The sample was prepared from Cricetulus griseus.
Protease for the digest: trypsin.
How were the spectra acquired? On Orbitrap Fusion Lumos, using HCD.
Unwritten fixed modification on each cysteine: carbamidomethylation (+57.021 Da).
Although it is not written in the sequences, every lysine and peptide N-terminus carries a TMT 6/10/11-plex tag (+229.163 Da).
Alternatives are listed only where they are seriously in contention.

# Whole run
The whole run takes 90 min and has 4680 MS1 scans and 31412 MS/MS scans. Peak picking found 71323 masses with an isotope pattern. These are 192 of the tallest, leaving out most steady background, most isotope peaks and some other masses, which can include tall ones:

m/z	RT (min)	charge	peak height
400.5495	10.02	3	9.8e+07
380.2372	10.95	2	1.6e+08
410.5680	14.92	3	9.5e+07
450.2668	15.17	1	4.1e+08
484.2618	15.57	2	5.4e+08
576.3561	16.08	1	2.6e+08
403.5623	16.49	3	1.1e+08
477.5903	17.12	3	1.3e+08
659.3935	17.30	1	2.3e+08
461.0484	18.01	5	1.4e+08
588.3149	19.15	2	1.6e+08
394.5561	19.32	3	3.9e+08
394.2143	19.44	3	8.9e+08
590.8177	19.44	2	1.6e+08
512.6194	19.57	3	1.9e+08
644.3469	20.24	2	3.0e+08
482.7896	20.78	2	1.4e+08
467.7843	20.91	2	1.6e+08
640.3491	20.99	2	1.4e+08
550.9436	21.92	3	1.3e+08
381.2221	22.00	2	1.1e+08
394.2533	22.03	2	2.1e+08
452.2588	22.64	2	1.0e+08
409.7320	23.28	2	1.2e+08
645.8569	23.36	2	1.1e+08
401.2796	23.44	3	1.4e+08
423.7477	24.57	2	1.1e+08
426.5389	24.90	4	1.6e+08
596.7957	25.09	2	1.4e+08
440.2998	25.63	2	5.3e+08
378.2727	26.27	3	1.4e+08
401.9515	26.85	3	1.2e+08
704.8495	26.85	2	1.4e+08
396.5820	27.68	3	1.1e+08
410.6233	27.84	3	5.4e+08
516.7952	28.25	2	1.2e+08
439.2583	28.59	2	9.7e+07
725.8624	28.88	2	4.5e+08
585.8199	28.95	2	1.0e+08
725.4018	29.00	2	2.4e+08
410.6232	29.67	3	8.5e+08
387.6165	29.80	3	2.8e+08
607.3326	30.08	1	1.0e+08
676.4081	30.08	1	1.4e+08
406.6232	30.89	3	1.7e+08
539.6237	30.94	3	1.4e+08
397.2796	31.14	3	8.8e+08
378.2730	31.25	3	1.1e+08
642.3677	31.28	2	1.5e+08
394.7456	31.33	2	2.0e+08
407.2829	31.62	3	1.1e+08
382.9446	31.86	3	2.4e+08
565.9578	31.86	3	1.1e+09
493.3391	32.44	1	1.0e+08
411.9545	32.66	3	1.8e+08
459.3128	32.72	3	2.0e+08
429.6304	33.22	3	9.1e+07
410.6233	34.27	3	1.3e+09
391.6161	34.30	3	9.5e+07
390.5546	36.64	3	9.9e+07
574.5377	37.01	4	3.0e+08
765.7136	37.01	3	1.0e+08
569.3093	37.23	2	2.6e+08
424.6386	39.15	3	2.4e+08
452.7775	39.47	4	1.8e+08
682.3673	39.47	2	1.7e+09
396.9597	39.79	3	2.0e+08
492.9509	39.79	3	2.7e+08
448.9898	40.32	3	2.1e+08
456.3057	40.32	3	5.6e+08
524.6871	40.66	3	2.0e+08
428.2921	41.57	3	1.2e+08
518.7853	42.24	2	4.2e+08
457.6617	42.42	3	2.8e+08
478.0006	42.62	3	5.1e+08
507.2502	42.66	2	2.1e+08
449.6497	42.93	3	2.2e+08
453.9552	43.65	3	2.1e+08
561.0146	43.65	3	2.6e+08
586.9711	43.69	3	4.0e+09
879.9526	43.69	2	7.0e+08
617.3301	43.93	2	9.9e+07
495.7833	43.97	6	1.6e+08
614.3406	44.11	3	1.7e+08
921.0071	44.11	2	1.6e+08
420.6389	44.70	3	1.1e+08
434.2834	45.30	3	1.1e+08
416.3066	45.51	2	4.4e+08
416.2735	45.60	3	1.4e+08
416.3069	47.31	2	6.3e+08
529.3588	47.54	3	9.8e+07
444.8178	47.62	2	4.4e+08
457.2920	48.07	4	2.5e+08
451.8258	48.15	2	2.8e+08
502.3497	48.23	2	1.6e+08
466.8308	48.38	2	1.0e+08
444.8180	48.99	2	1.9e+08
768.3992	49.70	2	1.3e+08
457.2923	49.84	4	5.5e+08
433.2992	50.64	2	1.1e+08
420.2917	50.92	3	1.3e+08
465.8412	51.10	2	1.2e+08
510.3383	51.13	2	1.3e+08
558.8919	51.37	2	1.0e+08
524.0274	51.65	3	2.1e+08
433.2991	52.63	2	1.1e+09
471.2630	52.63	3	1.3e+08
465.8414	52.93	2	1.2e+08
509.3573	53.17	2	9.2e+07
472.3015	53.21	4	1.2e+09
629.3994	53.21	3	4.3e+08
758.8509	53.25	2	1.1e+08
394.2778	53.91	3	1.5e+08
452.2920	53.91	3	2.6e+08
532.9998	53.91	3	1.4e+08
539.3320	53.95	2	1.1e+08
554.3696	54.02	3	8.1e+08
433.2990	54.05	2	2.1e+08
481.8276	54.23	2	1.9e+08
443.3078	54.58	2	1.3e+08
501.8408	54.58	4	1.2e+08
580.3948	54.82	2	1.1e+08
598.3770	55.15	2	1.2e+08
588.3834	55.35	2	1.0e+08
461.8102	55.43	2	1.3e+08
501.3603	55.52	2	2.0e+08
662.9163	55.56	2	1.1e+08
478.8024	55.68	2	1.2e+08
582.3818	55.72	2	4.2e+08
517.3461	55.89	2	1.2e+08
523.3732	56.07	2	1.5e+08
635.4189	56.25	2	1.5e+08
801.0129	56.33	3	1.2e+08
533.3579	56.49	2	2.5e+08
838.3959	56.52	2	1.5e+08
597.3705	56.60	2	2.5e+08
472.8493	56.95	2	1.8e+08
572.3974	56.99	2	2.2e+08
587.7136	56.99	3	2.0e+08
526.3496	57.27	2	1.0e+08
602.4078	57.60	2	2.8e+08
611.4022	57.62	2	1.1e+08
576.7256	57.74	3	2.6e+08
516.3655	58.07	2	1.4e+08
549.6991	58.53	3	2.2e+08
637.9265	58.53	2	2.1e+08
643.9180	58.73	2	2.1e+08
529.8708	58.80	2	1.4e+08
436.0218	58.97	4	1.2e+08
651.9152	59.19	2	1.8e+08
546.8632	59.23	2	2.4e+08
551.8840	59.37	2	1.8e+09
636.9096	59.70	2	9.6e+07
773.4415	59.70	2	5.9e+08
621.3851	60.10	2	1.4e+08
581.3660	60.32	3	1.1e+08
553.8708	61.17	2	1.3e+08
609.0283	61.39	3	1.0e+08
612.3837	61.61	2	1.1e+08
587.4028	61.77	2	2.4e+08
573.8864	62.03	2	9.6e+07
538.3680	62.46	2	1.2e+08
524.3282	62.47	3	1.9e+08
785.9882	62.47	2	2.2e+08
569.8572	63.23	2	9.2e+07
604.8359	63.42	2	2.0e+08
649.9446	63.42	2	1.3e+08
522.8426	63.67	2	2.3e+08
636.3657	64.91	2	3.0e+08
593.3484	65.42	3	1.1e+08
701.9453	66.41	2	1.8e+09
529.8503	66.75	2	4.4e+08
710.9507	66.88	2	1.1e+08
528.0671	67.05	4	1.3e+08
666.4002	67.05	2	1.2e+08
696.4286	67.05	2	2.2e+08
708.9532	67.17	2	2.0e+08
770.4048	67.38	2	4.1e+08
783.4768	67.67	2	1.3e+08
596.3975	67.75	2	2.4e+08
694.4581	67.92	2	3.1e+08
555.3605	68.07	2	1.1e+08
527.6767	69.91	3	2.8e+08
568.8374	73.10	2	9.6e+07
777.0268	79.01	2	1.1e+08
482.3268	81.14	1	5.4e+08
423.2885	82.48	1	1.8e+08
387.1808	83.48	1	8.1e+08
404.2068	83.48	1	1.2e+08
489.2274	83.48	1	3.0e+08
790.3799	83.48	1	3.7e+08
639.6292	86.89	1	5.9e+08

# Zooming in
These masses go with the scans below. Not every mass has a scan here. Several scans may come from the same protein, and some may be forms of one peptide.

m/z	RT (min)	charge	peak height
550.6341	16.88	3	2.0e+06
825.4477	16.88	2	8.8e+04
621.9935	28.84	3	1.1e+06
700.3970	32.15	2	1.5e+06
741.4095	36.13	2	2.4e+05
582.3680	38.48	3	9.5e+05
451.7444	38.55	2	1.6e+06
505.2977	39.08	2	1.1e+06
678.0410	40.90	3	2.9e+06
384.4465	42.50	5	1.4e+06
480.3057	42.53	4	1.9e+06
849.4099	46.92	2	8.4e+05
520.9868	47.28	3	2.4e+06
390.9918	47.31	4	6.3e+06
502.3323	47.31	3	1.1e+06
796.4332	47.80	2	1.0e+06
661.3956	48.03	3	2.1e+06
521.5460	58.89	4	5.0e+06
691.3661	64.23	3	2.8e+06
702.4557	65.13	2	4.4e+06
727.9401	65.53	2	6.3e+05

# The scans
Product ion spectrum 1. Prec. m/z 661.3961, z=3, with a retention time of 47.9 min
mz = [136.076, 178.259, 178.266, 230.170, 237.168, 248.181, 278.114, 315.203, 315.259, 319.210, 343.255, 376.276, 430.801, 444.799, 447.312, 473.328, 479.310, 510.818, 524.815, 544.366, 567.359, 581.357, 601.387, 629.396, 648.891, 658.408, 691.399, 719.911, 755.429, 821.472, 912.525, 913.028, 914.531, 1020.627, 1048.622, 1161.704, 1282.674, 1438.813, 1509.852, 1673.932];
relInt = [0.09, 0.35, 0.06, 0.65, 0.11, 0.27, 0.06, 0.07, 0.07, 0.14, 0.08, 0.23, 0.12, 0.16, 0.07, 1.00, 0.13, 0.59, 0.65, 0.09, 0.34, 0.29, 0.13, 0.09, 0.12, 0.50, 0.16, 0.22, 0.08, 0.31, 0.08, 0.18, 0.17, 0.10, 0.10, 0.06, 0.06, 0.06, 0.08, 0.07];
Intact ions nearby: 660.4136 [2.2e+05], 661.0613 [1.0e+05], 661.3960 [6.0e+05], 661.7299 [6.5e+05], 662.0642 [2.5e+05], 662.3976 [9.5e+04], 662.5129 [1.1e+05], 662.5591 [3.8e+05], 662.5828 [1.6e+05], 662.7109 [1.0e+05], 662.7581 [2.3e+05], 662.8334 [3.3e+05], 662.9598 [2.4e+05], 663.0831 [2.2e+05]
Ions assigned: y1 at 376.28, y2 at 473.33, y2²⁺ at 237.17, y3 at 544.37, y4 at 601.39, y5 at 658.41, y6 at 821.47, y10 at 1282.67, b1 at 343.26, b4²⁺ at 444.80, b5 at 1048.62, b5²⁺ at 524.82, b6 at 1161.70, b6²⁺ at 581.36, b8²⁺ at 691.40, b9 at 1438.81, b9²⁺ at 719.91, b10 at 1509.85, b10²⁺ at 755.43, a1 at 315.26, a5 at 1020.63, internal YGG at 278.11, immonium Y at 136.08, whole tag at 230.17
Match: LKSTCIYGGAPK
P(correct): 99%
Other candidates: none
From: Probable ATP-dependent RNA helicase DDX5 (Ddx5, G3HCT4)

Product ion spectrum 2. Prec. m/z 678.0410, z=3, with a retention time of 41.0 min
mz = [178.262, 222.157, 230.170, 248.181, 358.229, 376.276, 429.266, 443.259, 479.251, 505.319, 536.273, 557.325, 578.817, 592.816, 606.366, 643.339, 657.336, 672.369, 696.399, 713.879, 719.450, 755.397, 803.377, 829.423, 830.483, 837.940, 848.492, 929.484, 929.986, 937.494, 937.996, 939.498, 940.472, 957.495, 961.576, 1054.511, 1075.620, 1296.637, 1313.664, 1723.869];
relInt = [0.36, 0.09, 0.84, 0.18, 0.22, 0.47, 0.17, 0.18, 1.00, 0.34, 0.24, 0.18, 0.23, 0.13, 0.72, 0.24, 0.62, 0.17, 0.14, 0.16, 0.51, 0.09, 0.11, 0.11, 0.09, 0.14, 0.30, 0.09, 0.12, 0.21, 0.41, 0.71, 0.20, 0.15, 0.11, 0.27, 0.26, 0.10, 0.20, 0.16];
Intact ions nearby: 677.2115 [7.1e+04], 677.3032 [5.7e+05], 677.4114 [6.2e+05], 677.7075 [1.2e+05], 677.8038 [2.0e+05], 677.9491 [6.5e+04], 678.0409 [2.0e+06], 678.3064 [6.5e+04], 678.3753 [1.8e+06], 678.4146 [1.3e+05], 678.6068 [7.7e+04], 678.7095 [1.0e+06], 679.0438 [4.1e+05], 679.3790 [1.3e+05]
Ions assigned: y1 at 376.28, y2 at 505.32, y3 at 606.37, y4 at 719.45, y5 at 848.49, y6 at 961.58, y7 at 1075.62, y12²⁺ at 837.94, b1 at 358.23, b2 at 429.27, b3 at 557.33, b6 at 957.50, b6²⁺ at 479.25, b7²⁺ at 536.27, b8²⁺ at 592.82, b9 at 1313.66, b9²⁺ at 657.34, b10²⁺ at 713.88, y5-H2O at 830.48, b4-NH3 at 696.40, b6-NH3 at 940.47, b7-NH3 at 1054.51, b9-NH3 at 1296.64, b11-H2O²⁺ at 755.40, precursor-NH3³⁺ at 672.37, whole tag at 230.17
Match: QAQREDNLELTEK
P(correct): 99%
Other candidates: none
From: NOP14 nucleolar protein (Nop14, A0A8C2LPU1)

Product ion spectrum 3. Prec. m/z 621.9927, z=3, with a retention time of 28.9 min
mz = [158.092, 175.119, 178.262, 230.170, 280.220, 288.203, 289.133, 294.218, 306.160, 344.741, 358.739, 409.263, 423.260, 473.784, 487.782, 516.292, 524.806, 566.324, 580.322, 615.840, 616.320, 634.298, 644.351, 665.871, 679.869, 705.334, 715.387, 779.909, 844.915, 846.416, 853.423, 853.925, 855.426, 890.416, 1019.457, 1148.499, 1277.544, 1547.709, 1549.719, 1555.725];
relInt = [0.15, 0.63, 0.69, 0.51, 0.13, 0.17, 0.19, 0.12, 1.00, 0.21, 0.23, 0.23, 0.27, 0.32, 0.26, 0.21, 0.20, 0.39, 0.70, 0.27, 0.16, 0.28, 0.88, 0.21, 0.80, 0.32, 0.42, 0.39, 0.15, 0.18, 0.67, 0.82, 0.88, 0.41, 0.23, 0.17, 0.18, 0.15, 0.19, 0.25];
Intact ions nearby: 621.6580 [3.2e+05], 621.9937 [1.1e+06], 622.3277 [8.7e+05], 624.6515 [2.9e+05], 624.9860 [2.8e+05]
Ions assigned: y1 at 175.12, y2 at 306.16, y6 at 634.30, y7 at 705.33, y9 at 890.42, y10 at 1019.46, y11 at 1148.50, y12 at 1277.54, b1²⁺ at 294.22, b2²⁺ at 358.74, b3²⁺ at 423.26, b4²⁺ at 487.78, b5²⁺ at 516.29, b6²⁺ at 580.32, b7²⁺ at 615.84, b8²⁺ at 644.35, b9²⁺ at 679.87, b10²⁺ at 715.39, b11²⁺ at 779.91, y1-NH3 at 158.09, y2-NH3 at 289.13, precursor-NH3³⁺ at 616.32, whole tag at 230.17
Match: KEEEGQAGAAEMR
P(correct): 99%
Other candidates: none
From: CDK5 regulatory subunit associated protein 3 (Cdk5rap3, A0A8C2LKA0)

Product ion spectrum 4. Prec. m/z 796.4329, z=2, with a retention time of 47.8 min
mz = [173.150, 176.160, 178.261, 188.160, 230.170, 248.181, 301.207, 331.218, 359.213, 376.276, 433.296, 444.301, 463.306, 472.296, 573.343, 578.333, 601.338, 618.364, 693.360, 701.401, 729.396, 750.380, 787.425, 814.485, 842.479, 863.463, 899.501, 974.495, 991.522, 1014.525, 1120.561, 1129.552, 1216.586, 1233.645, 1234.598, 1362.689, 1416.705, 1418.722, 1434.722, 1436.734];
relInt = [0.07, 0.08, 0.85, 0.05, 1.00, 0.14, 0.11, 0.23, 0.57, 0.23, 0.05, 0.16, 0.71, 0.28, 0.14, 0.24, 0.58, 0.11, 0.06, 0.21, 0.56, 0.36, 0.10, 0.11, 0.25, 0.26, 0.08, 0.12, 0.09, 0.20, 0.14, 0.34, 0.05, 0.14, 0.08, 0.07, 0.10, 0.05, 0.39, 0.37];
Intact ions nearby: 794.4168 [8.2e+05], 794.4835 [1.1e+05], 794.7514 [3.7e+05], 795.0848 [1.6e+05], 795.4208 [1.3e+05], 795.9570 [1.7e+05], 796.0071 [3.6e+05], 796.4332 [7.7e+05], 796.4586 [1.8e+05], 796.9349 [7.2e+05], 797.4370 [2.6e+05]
Ions assigned: y1 at 376.28, y2 at 463.31, y3 at 578.33, y4 at 693.36, y5 at 750.38, y6 at 863.46, y7 at 991.52, y8 at 1120.56, y9 at 1233.65, b1 at 359.21, b2 at 472.30, b3 at 601.34, b4 at 729.40, b5 at 842.48, b6 at 899.50, b7 at 1014.53, b8 at 1129.55, b9 at 1216.59, y7-NH3 at 974.50, a1 at 331.22, a2 at 444.30, a3 at 573.34, a4 at 701.40, a5 at 814.49, precursor-H2O²⁺ at 787.43, whole tag at 230.17
Match: ELEQIGDDSK
P(correct): 99%
Other candidates: none
From: Cingulin (Cgn, A0A8C2M8A1)

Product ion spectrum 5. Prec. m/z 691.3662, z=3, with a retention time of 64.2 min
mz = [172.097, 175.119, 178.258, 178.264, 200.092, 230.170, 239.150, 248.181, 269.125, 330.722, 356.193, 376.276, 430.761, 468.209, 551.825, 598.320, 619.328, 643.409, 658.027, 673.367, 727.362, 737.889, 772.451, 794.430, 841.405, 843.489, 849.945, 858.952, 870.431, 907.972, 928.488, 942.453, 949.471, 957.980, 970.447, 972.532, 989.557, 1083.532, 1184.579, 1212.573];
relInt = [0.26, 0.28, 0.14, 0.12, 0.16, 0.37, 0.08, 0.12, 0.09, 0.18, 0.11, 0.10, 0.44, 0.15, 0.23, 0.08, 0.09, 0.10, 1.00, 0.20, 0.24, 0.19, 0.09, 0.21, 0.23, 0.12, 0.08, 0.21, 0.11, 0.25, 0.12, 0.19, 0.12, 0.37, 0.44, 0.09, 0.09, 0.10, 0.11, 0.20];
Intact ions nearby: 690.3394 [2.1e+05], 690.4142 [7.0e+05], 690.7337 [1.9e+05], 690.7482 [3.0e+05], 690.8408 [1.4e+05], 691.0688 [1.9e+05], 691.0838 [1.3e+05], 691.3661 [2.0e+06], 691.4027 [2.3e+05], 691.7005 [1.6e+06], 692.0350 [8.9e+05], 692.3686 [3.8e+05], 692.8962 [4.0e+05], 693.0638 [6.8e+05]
Ions assigned: y1 at 376.28, y3²⁺ at 330.72, y5²⁺ at 430.76, y6 at 989.56, b4 at 673.37, b8 at 1083.53, b9 at 1212.57, y3-NH3 at 643.41, y4-NH3 at 772.45, y5-NH3 at 843.49, y6-NH3 at 972.53, whole tag at 230.17
Match: VTQDHAAMEAERQK
P(correct): 40%
Other candidates: none
From: Cingulin (Cgn, A0A8C2M8A1), if the peptide is right

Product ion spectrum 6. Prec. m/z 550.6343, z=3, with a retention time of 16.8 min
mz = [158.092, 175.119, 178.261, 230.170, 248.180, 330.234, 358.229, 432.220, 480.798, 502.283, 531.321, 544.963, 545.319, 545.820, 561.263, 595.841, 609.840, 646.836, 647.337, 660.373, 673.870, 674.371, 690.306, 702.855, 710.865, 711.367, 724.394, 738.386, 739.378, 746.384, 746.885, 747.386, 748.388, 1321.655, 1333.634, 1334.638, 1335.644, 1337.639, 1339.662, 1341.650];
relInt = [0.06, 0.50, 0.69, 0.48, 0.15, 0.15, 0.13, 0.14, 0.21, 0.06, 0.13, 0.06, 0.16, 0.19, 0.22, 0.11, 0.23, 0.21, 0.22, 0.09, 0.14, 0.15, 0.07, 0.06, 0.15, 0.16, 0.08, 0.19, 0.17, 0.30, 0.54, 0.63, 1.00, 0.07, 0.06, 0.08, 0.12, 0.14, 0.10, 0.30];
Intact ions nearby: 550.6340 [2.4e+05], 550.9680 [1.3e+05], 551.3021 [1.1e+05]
Ions assigned: y1 at 175.12, y3 at 432.22, y4 at 561.26, y5 at 690.31, y9²⁺ at 646.84, b1 at 358.23, b3 at 502.28, b5²⁺ at 480.80, b6²⁺ at 545.32, b7²⁺ at 609.84, b8²⁺ at 673.87, b9²⁺ at 738.39, y1-NH3 at 158.09, a1 at 330.23, precursor-NH3³⁺ at 544.96, whole tag at 230.17, b6²⁺ iso1 at 545.82, y9²⁺ iso1 at 647.34, b8²⁺ iso1 at 674.37
Match: QGSTKEEQER
P(correct): 99%
Other candidates: none
From: NOP14 nucleolar protein (Nop14, A0A8C2LPU1)

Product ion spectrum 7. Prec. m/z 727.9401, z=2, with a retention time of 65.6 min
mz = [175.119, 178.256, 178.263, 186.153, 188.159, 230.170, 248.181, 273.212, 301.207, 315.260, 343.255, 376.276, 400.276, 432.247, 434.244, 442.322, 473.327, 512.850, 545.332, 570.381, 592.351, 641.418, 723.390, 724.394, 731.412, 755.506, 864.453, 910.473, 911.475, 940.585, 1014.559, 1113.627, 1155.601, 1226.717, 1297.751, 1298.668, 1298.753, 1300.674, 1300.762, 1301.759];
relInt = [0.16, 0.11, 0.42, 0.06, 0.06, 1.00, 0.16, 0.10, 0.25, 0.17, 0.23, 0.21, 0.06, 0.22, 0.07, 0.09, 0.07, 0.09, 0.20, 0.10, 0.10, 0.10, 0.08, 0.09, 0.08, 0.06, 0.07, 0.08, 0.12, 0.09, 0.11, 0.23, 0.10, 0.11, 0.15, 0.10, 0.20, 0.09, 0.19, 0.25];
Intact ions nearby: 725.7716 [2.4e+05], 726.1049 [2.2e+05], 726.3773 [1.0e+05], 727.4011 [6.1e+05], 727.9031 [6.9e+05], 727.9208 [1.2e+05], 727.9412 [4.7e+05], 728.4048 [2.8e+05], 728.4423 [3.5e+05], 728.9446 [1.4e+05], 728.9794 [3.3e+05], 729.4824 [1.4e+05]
Ions assigned: y1 at 175.12, b1 at 343.26, b2 at 442.32, b3 at 570.38, b4 at 641.42, a1 at 315.26, whole tag at 230.17
Match: LVQALQGPLMR
P(correct): 90%
Other candidates: none
From: Malonyl-CoA decarboxylase, mitochondrial (Mlycd, A0A3L7HTW1)
Likely co-fragmented peptide: AMLWMSEK [z=2] - y1 at 376.28, b2 at 432.25, b3 at 545.33, y3 at 592.35, y4 at 723.39, b4 at 731.41

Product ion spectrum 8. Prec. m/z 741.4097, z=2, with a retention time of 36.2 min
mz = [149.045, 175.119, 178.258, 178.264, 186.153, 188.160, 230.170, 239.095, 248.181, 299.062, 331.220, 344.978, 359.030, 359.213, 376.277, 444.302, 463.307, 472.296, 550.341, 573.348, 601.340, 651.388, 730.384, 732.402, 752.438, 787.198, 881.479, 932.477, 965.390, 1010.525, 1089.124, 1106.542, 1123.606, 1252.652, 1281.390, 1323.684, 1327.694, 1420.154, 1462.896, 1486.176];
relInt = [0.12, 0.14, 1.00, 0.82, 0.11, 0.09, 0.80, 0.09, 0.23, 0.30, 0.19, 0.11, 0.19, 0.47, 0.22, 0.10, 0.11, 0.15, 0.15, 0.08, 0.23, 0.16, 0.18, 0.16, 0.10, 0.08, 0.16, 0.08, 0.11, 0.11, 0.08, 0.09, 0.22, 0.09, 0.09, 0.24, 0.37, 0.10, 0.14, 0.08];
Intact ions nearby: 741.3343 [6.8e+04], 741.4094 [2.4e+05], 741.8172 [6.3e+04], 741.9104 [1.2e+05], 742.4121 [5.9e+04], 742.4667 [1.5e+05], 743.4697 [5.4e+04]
Ions assigned: y1 at 376.28, y2 at 463.31, y3 at 550.34, y4 at 651.39, y5 at 752.44, y6 at 881.48, y7 at 1010.53, y8 at 1123.61, b1 at 359.21, b2 at 472.30, b3 at 601.34, b4 at 730.38, b6 at 932.48, b8 at 1106.54, a1 at 331.22, a2 at 444.30, a3 at 573.35, precursor-H2O²⁺ at 732.40, whole tag at 230.17
Match: ELEETTSSK
P(correct): 99%
Other candidates: none
From: GRIP and coiled-coil domain-containing protein 2 (Gcc2, A0A8C2MZJ5)

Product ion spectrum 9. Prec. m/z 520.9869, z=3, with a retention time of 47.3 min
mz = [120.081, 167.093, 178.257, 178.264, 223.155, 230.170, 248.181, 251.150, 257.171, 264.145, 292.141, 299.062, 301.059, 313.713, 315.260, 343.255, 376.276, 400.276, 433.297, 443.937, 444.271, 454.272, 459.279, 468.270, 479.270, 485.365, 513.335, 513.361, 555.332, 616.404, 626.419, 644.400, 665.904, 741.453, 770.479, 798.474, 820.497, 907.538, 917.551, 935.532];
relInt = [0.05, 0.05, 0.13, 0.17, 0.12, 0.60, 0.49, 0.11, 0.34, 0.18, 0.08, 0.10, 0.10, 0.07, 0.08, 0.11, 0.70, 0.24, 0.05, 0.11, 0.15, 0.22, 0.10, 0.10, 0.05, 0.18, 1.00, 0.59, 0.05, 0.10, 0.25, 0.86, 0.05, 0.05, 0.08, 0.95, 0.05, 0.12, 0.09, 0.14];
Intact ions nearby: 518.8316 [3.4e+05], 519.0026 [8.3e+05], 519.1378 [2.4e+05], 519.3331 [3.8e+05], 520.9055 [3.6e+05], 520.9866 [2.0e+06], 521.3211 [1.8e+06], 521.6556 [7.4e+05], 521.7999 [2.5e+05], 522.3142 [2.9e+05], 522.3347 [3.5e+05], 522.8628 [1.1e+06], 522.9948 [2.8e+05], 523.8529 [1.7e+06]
Ions assigned: y1 at 376.28, y2 at 513.34, y2²⁺ at 257.17, y3 at 626.42, y3²⁺ at 313.71, y5 at 820.50, y6 at 917.55, y6²⁺ at 459.28, b1 at 343.26, b2 at 400.28, b3 at 513.36, b4 at 644.40, b5 at 741.45, b6 at 798.47, b7 at 935.53, b7²⁺ at 468.27, a1 at 315.26, a3 at 485.37, a4 at 616.40, a6 at 770.48, a7 at 907.54, internal HI-CO at 223.16, internal HI at 251.15, internal PGH at 292.14, whole tag at 230.17
Match: IGIMPGHIHK
P(correct): 99%
Other candidates: none
From: Succinate--CoA ligase [ADP/GDP-forming] subunit alpha, mitochondrial (Suclg1, A0A8C2LLF2)

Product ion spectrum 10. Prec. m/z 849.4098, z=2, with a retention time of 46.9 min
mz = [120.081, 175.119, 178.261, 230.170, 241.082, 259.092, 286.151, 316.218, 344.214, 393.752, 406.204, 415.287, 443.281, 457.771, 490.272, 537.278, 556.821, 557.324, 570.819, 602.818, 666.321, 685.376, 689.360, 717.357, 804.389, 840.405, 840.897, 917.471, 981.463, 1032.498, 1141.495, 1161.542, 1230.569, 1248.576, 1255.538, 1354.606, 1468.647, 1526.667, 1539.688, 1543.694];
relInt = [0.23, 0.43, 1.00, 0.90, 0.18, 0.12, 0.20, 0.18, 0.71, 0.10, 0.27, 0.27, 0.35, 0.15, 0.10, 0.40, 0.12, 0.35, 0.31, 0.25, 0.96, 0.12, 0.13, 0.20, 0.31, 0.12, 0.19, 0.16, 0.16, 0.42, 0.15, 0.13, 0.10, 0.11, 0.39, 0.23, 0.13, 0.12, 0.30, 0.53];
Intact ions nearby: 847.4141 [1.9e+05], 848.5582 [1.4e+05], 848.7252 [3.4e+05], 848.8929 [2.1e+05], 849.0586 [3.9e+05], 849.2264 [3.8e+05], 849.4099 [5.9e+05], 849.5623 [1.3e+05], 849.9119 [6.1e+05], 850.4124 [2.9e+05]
Ions assigned: y1 at 175.12, y4 at 537.28, y5 at 666.32, y8 at 981.46, y9 at 1141.50, y10 at 1255.54, y11 at 1354.61, b1 at 344.21, b2 at 443.28, b3 at 557.32, b4 at 717.36, b5 at 804.39, b6 at 917.47, b7 at 1032.50, b8 at 1161.54, b9 at 1248.58, y2-NH3 at 286.15, b9-H2O at 1230.57, a1 at 316.22, a2 at 415.29, a4 at 689.36, precursor-H2O²⁺ at 840.41, precursor-NH3²⁺ at 840.90, immonium F at 120.08, whole tag at 230.17
Match: NVNCSIDESFQR
P(correct): 99%
Other candidates: none
From: Hydroxymethylglutaryl-CoA lyase, mitochondrial (Hmgcl, A0A9J7FCZ1)

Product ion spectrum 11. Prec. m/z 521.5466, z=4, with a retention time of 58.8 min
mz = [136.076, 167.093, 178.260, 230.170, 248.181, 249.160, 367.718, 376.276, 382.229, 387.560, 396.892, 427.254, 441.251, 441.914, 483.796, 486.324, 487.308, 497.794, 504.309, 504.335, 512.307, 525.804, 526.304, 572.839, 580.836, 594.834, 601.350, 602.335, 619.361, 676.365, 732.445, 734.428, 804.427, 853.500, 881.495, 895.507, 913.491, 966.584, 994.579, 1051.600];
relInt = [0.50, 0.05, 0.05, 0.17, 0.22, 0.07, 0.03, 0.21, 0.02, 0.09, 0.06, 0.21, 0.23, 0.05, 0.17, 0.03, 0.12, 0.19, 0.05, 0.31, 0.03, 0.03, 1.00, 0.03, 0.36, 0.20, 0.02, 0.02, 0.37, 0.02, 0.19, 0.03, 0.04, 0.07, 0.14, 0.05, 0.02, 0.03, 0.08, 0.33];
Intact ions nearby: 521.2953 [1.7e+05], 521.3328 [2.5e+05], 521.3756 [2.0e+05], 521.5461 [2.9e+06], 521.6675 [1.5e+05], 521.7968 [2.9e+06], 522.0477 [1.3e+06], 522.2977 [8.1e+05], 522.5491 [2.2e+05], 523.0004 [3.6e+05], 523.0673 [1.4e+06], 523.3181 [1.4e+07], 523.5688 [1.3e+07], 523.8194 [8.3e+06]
Ions assigned: no assignments
Match: not identified

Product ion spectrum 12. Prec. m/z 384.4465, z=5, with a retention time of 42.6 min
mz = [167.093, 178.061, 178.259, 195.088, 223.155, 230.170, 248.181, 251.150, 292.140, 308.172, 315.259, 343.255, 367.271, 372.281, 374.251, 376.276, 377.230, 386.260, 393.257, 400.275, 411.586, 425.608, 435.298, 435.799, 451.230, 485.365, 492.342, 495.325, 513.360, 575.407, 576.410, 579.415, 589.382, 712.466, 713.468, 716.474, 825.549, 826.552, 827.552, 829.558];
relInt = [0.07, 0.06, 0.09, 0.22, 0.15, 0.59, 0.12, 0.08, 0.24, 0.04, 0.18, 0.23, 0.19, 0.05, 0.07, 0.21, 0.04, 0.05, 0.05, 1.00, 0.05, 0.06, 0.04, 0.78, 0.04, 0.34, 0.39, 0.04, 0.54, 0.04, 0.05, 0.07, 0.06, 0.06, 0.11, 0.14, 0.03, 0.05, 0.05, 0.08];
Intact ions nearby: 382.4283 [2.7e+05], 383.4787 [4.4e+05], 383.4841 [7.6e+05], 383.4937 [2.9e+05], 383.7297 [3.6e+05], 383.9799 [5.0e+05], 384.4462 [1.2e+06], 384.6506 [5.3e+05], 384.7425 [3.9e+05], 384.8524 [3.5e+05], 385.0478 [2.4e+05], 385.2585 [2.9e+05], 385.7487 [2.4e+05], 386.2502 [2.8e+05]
Compared with scan 9, this peptide measures about 357.26 Da heavier. The peaks in common include scan 9's b1, b2, b3 and y1. Moved by the same mass, divided by the ion's charge: that scan's y2²⁺ to 435.80 (y3²⁺ here), y3²⁺ to 492.34 (y4²⁺ here).
Ions assigned: y1 at 376.28, y2²⁺ at 367.27, y3²⁺ at 435.80, y4²⁺ at 492.34, y5³⁺ at 374.25, y6²⁺ at 589.38, y6³⁺ at 393.26, y7³⁺ at 425.61, b1 at 343.26, b2 at 400.28, b3 at 513.36, a1 at 315.26, a2 at 372.28, a3 at 485.37, internal GH-CO at 167.09, internal GH at 195.09, internal HI-CO at 223.16, internal HI at 251.15, internal PGH at 292.14, internal GHI at 308.17, internal HK at 495.33, whole tag at 230.17
Match: IGIMPGHIHKK
P(correct): 99%
Other candidates: none
From: Succinate--CoA ligase [ADP/GDP-forming] subunit alpha, mitochondrial (Suclg1, A0A8C2LLF2)

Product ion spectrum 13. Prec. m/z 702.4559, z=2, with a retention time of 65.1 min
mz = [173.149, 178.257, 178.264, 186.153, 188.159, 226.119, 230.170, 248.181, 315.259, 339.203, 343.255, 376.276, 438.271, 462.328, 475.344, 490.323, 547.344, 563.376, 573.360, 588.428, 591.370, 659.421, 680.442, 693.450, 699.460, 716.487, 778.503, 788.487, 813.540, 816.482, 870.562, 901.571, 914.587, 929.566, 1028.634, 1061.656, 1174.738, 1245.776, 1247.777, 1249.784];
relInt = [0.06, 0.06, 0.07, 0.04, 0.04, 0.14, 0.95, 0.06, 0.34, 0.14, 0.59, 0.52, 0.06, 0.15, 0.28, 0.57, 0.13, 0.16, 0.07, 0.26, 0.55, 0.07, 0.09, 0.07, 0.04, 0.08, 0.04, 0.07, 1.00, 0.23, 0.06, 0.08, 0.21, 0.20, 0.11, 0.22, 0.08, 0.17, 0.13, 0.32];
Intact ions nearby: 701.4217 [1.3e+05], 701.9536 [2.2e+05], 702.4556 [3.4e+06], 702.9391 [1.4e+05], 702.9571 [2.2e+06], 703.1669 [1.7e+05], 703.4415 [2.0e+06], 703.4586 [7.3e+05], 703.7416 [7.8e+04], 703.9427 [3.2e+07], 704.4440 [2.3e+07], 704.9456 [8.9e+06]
Ions assigned: y1 at 376.28, y2 at 475.34, y3 at 588.43, y4 at 716.49, y5 at 813.54, y6 at 914.59, y7 at 1061.66, b1 at 343.26, b2 at 490.32, b3 at 591.37, b5 at 816.48, b6 at 929.57, b7 at 1028.63, y4-NH3 at 699.46, b3-H2O at 573.36, a1 at 315.26, a2 at 462.33, a3 at 563.38, a5 at 788.49, a6 at 901.57, precursor-H2O²⁺ at 693.45, internal PQ at 226.12, internal PQL at 339.20, internal PQLV at 438.27, whole tag at 230.17
Match: LFTPQLVK
P(correct): 99%
Other candidates: none
From: NOP14 nucleolar protein (Nop14, A0A8C2LPU1)

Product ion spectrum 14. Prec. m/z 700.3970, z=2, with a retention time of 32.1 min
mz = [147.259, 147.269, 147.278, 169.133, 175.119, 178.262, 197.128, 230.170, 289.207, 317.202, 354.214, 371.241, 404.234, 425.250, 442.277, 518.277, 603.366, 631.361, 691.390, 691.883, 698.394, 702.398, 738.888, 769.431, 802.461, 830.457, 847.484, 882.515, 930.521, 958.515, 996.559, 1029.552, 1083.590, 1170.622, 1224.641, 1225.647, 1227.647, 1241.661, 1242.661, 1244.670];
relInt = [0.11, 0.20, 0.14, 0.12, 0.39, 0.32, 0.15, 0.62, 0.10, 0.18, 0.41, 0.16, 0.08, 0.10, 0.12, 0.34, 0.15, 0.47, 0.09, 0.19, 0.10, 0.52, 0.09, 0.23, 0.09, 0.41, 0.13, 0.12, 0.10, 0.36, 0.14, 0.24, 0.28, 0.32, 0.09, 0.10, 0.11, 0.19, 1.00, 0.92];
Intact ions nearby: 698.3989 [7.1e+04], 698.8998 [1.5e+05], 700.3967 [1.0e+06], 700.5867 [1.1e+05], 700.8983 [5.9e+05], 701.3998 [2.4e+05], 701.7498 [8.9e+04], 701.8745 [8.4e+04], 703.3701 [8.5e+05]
Ions assigned: y1 at 175.12, y3 at 371.24, y4 at 442.28, y6 at 698.39, y7 at 769.43, y8 at 882.52, y9 at 996.56, y10 at 1083.59, b1 at 317.20, b2 at 404.23, b3 at 518.28, b4 at 631.36, b5 at 702.40, b6 at 830.46, b7 at 958.52, b8 at 1029.55, y3-NH3 at 354.21, y4-NH3 at 425.25, a1 at 289.21, a4 at 603.37, a6 at 802.46, a7 at 930.52, precursor-H2O²⁺ at 691.39, precursor-NH3²⁺ at 691.88, internal PV-CO at 169.13, internal PV at 197.13, whole tag at 230.17
Match: SSNLAQQAPVR
P(correct): 99%
Other candidates: none
From: Protein MTSS 1 isoform X8 (Mtss1, A0A9J7K083)

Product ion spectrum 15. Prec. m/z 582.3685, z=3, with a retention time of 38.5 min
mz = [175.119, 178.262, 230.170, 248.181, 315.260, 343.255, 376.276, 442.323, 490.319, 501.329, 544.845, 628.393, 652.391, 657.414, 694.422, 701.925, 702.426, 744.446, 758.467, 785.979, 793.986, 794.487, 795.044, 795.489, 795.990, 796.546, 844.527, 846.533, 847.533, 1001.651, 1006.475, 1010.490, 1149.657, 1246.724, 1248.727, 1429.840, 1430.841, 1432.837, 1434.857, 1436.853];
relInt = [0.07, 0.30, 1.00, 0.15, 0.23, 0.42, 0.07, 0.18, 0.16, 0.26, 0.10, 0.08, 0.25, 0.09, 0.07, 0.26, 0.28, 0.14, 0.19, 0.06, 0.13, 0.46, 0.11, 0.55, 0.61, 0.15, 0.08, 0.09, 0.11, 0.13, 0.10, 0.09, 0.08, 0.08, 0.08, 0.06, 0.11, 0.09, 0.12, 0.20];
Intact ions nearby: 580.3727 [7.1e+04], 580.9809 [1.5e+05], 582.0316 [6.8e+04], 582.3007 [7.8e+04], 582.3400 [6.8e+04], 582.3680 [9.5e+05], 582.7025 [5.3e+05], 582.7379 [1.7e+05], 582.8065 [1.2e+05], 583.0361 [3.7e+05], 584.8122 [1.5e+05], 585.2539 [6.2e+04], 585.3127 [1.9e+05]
Ions assigned: y1 at 376.28, y3 at 490.32, y6 at 1001.65, y6²⁺ at 501.33, y7²⁺ at 544.85, y10²⁺ at 652.39, y11²⁺ at 701.93, b1 at 343.26, b2 at 442.32, b5 at 657.41, b6 at 744.45, b9²⁺ at 628.39, a1 at 315.26, whole tag at 230.17, y11²⁺ iso1 at 702.43
Match: LVGGTSPGKGGK
P(correct): 99%
Other candidates: none
From: Succinate--CoA ligase [ADP/GDP-forming] subunit alpha, mitochondrial (Suclg1, A0A8C2LLF2)

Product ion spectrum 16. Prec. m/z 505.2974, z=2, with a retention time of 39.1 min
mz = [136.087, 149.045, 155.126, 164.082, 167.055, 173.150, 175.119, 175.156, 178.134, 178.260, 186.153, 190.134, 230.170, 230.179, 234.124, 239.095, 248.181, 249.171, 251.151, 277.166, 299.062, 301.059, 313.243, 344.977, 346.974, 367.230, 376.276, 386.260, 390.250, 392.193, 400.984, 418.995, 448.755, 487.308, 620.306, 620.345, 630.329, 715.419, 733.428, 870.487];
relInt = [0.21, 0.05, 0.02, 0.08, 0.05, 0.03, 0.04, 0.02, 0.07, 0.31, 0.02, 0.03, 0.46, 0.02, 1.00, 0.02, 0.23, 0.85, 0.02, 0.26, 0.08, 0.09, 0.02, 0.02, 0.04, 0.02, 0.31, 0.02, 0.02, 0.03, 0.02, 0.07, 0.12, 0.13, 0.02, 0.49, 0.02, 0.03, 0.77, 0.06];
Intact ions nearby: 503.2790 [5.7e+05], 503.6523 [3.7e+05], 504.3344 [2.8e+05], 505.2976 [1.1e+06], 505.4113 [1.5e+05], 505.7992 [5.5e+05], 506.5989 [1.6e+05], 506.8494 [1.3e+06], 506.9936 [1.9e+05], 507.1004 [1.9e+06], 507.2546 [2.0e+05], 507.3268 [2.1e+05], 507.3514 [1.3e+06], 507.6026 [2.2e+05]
Ions assigned: no assignments
Match: no confident match

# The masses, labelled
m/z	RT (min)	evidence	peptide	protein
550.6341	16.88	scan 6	QGSTKEEQER	Nop14
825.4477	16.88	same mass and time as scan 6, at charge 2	QGSTKEEQER	Nop14
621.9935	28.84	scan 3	KEEEGQAGAAEMR	Cdk5rap3
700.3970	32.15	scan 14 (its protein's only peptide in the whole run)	SSNLAQQAPVR	Mtss1 (rests on one peptide)
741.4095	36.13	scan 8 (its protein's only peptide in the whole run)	ELEETTSSK	Gcc2 (rests on one peptide)
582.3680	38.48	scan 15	LVGGTSPGKGGK	Suclg1
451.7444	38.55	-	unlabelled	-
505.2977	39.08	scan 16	unlabelled	-
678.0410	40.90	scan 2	QAQREDNLELTEK	Nop14
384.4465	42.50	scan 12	IGIMPGHIHKK	Suclg1
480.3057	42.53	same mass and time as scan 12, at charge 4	IGIMPGHIHKK	Suclg1
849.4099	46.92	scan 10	NVNCSIDESFQR	Hmgcl
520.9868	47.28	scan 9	IGIMPGHIHK	Suclg1
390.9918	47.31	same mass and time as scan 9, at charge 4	IGIMPGHIHK	Suclg1
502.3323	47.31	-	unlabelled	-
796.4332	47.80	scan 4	ELEQIGDDSK	Cgn
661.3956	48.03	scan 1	LKSTCIYGGAPK	Ddx5
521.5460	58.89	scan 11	unlabelled	-
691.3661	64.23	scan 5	VTQDHAAMEAERQK (only a guess)	Cgn, if the peptide is right
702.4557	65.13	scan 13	LFTPQLVK	Nop14
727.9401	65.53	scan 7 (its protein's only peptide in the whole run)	LVQALQGPLMR	Mlycd (rests on one peptide)

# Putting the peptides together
- Scans 2, 6 and 13: 3 peptides of NOP14 nucleolar protein (Nop14, A0A8C2LPU1). These scans cover residues 206-218, 771-778 and 786-795 of its 891 residues.
- Scans 9, 12 and 15: 3 peptides of Succinate--CoA ligase [ADP/GDP-forming] subunit alpha, mitochondrial (Suclg1, A0A8C2LLF2). These scans cover residues 82-93 and 183-193 of its 346 residues.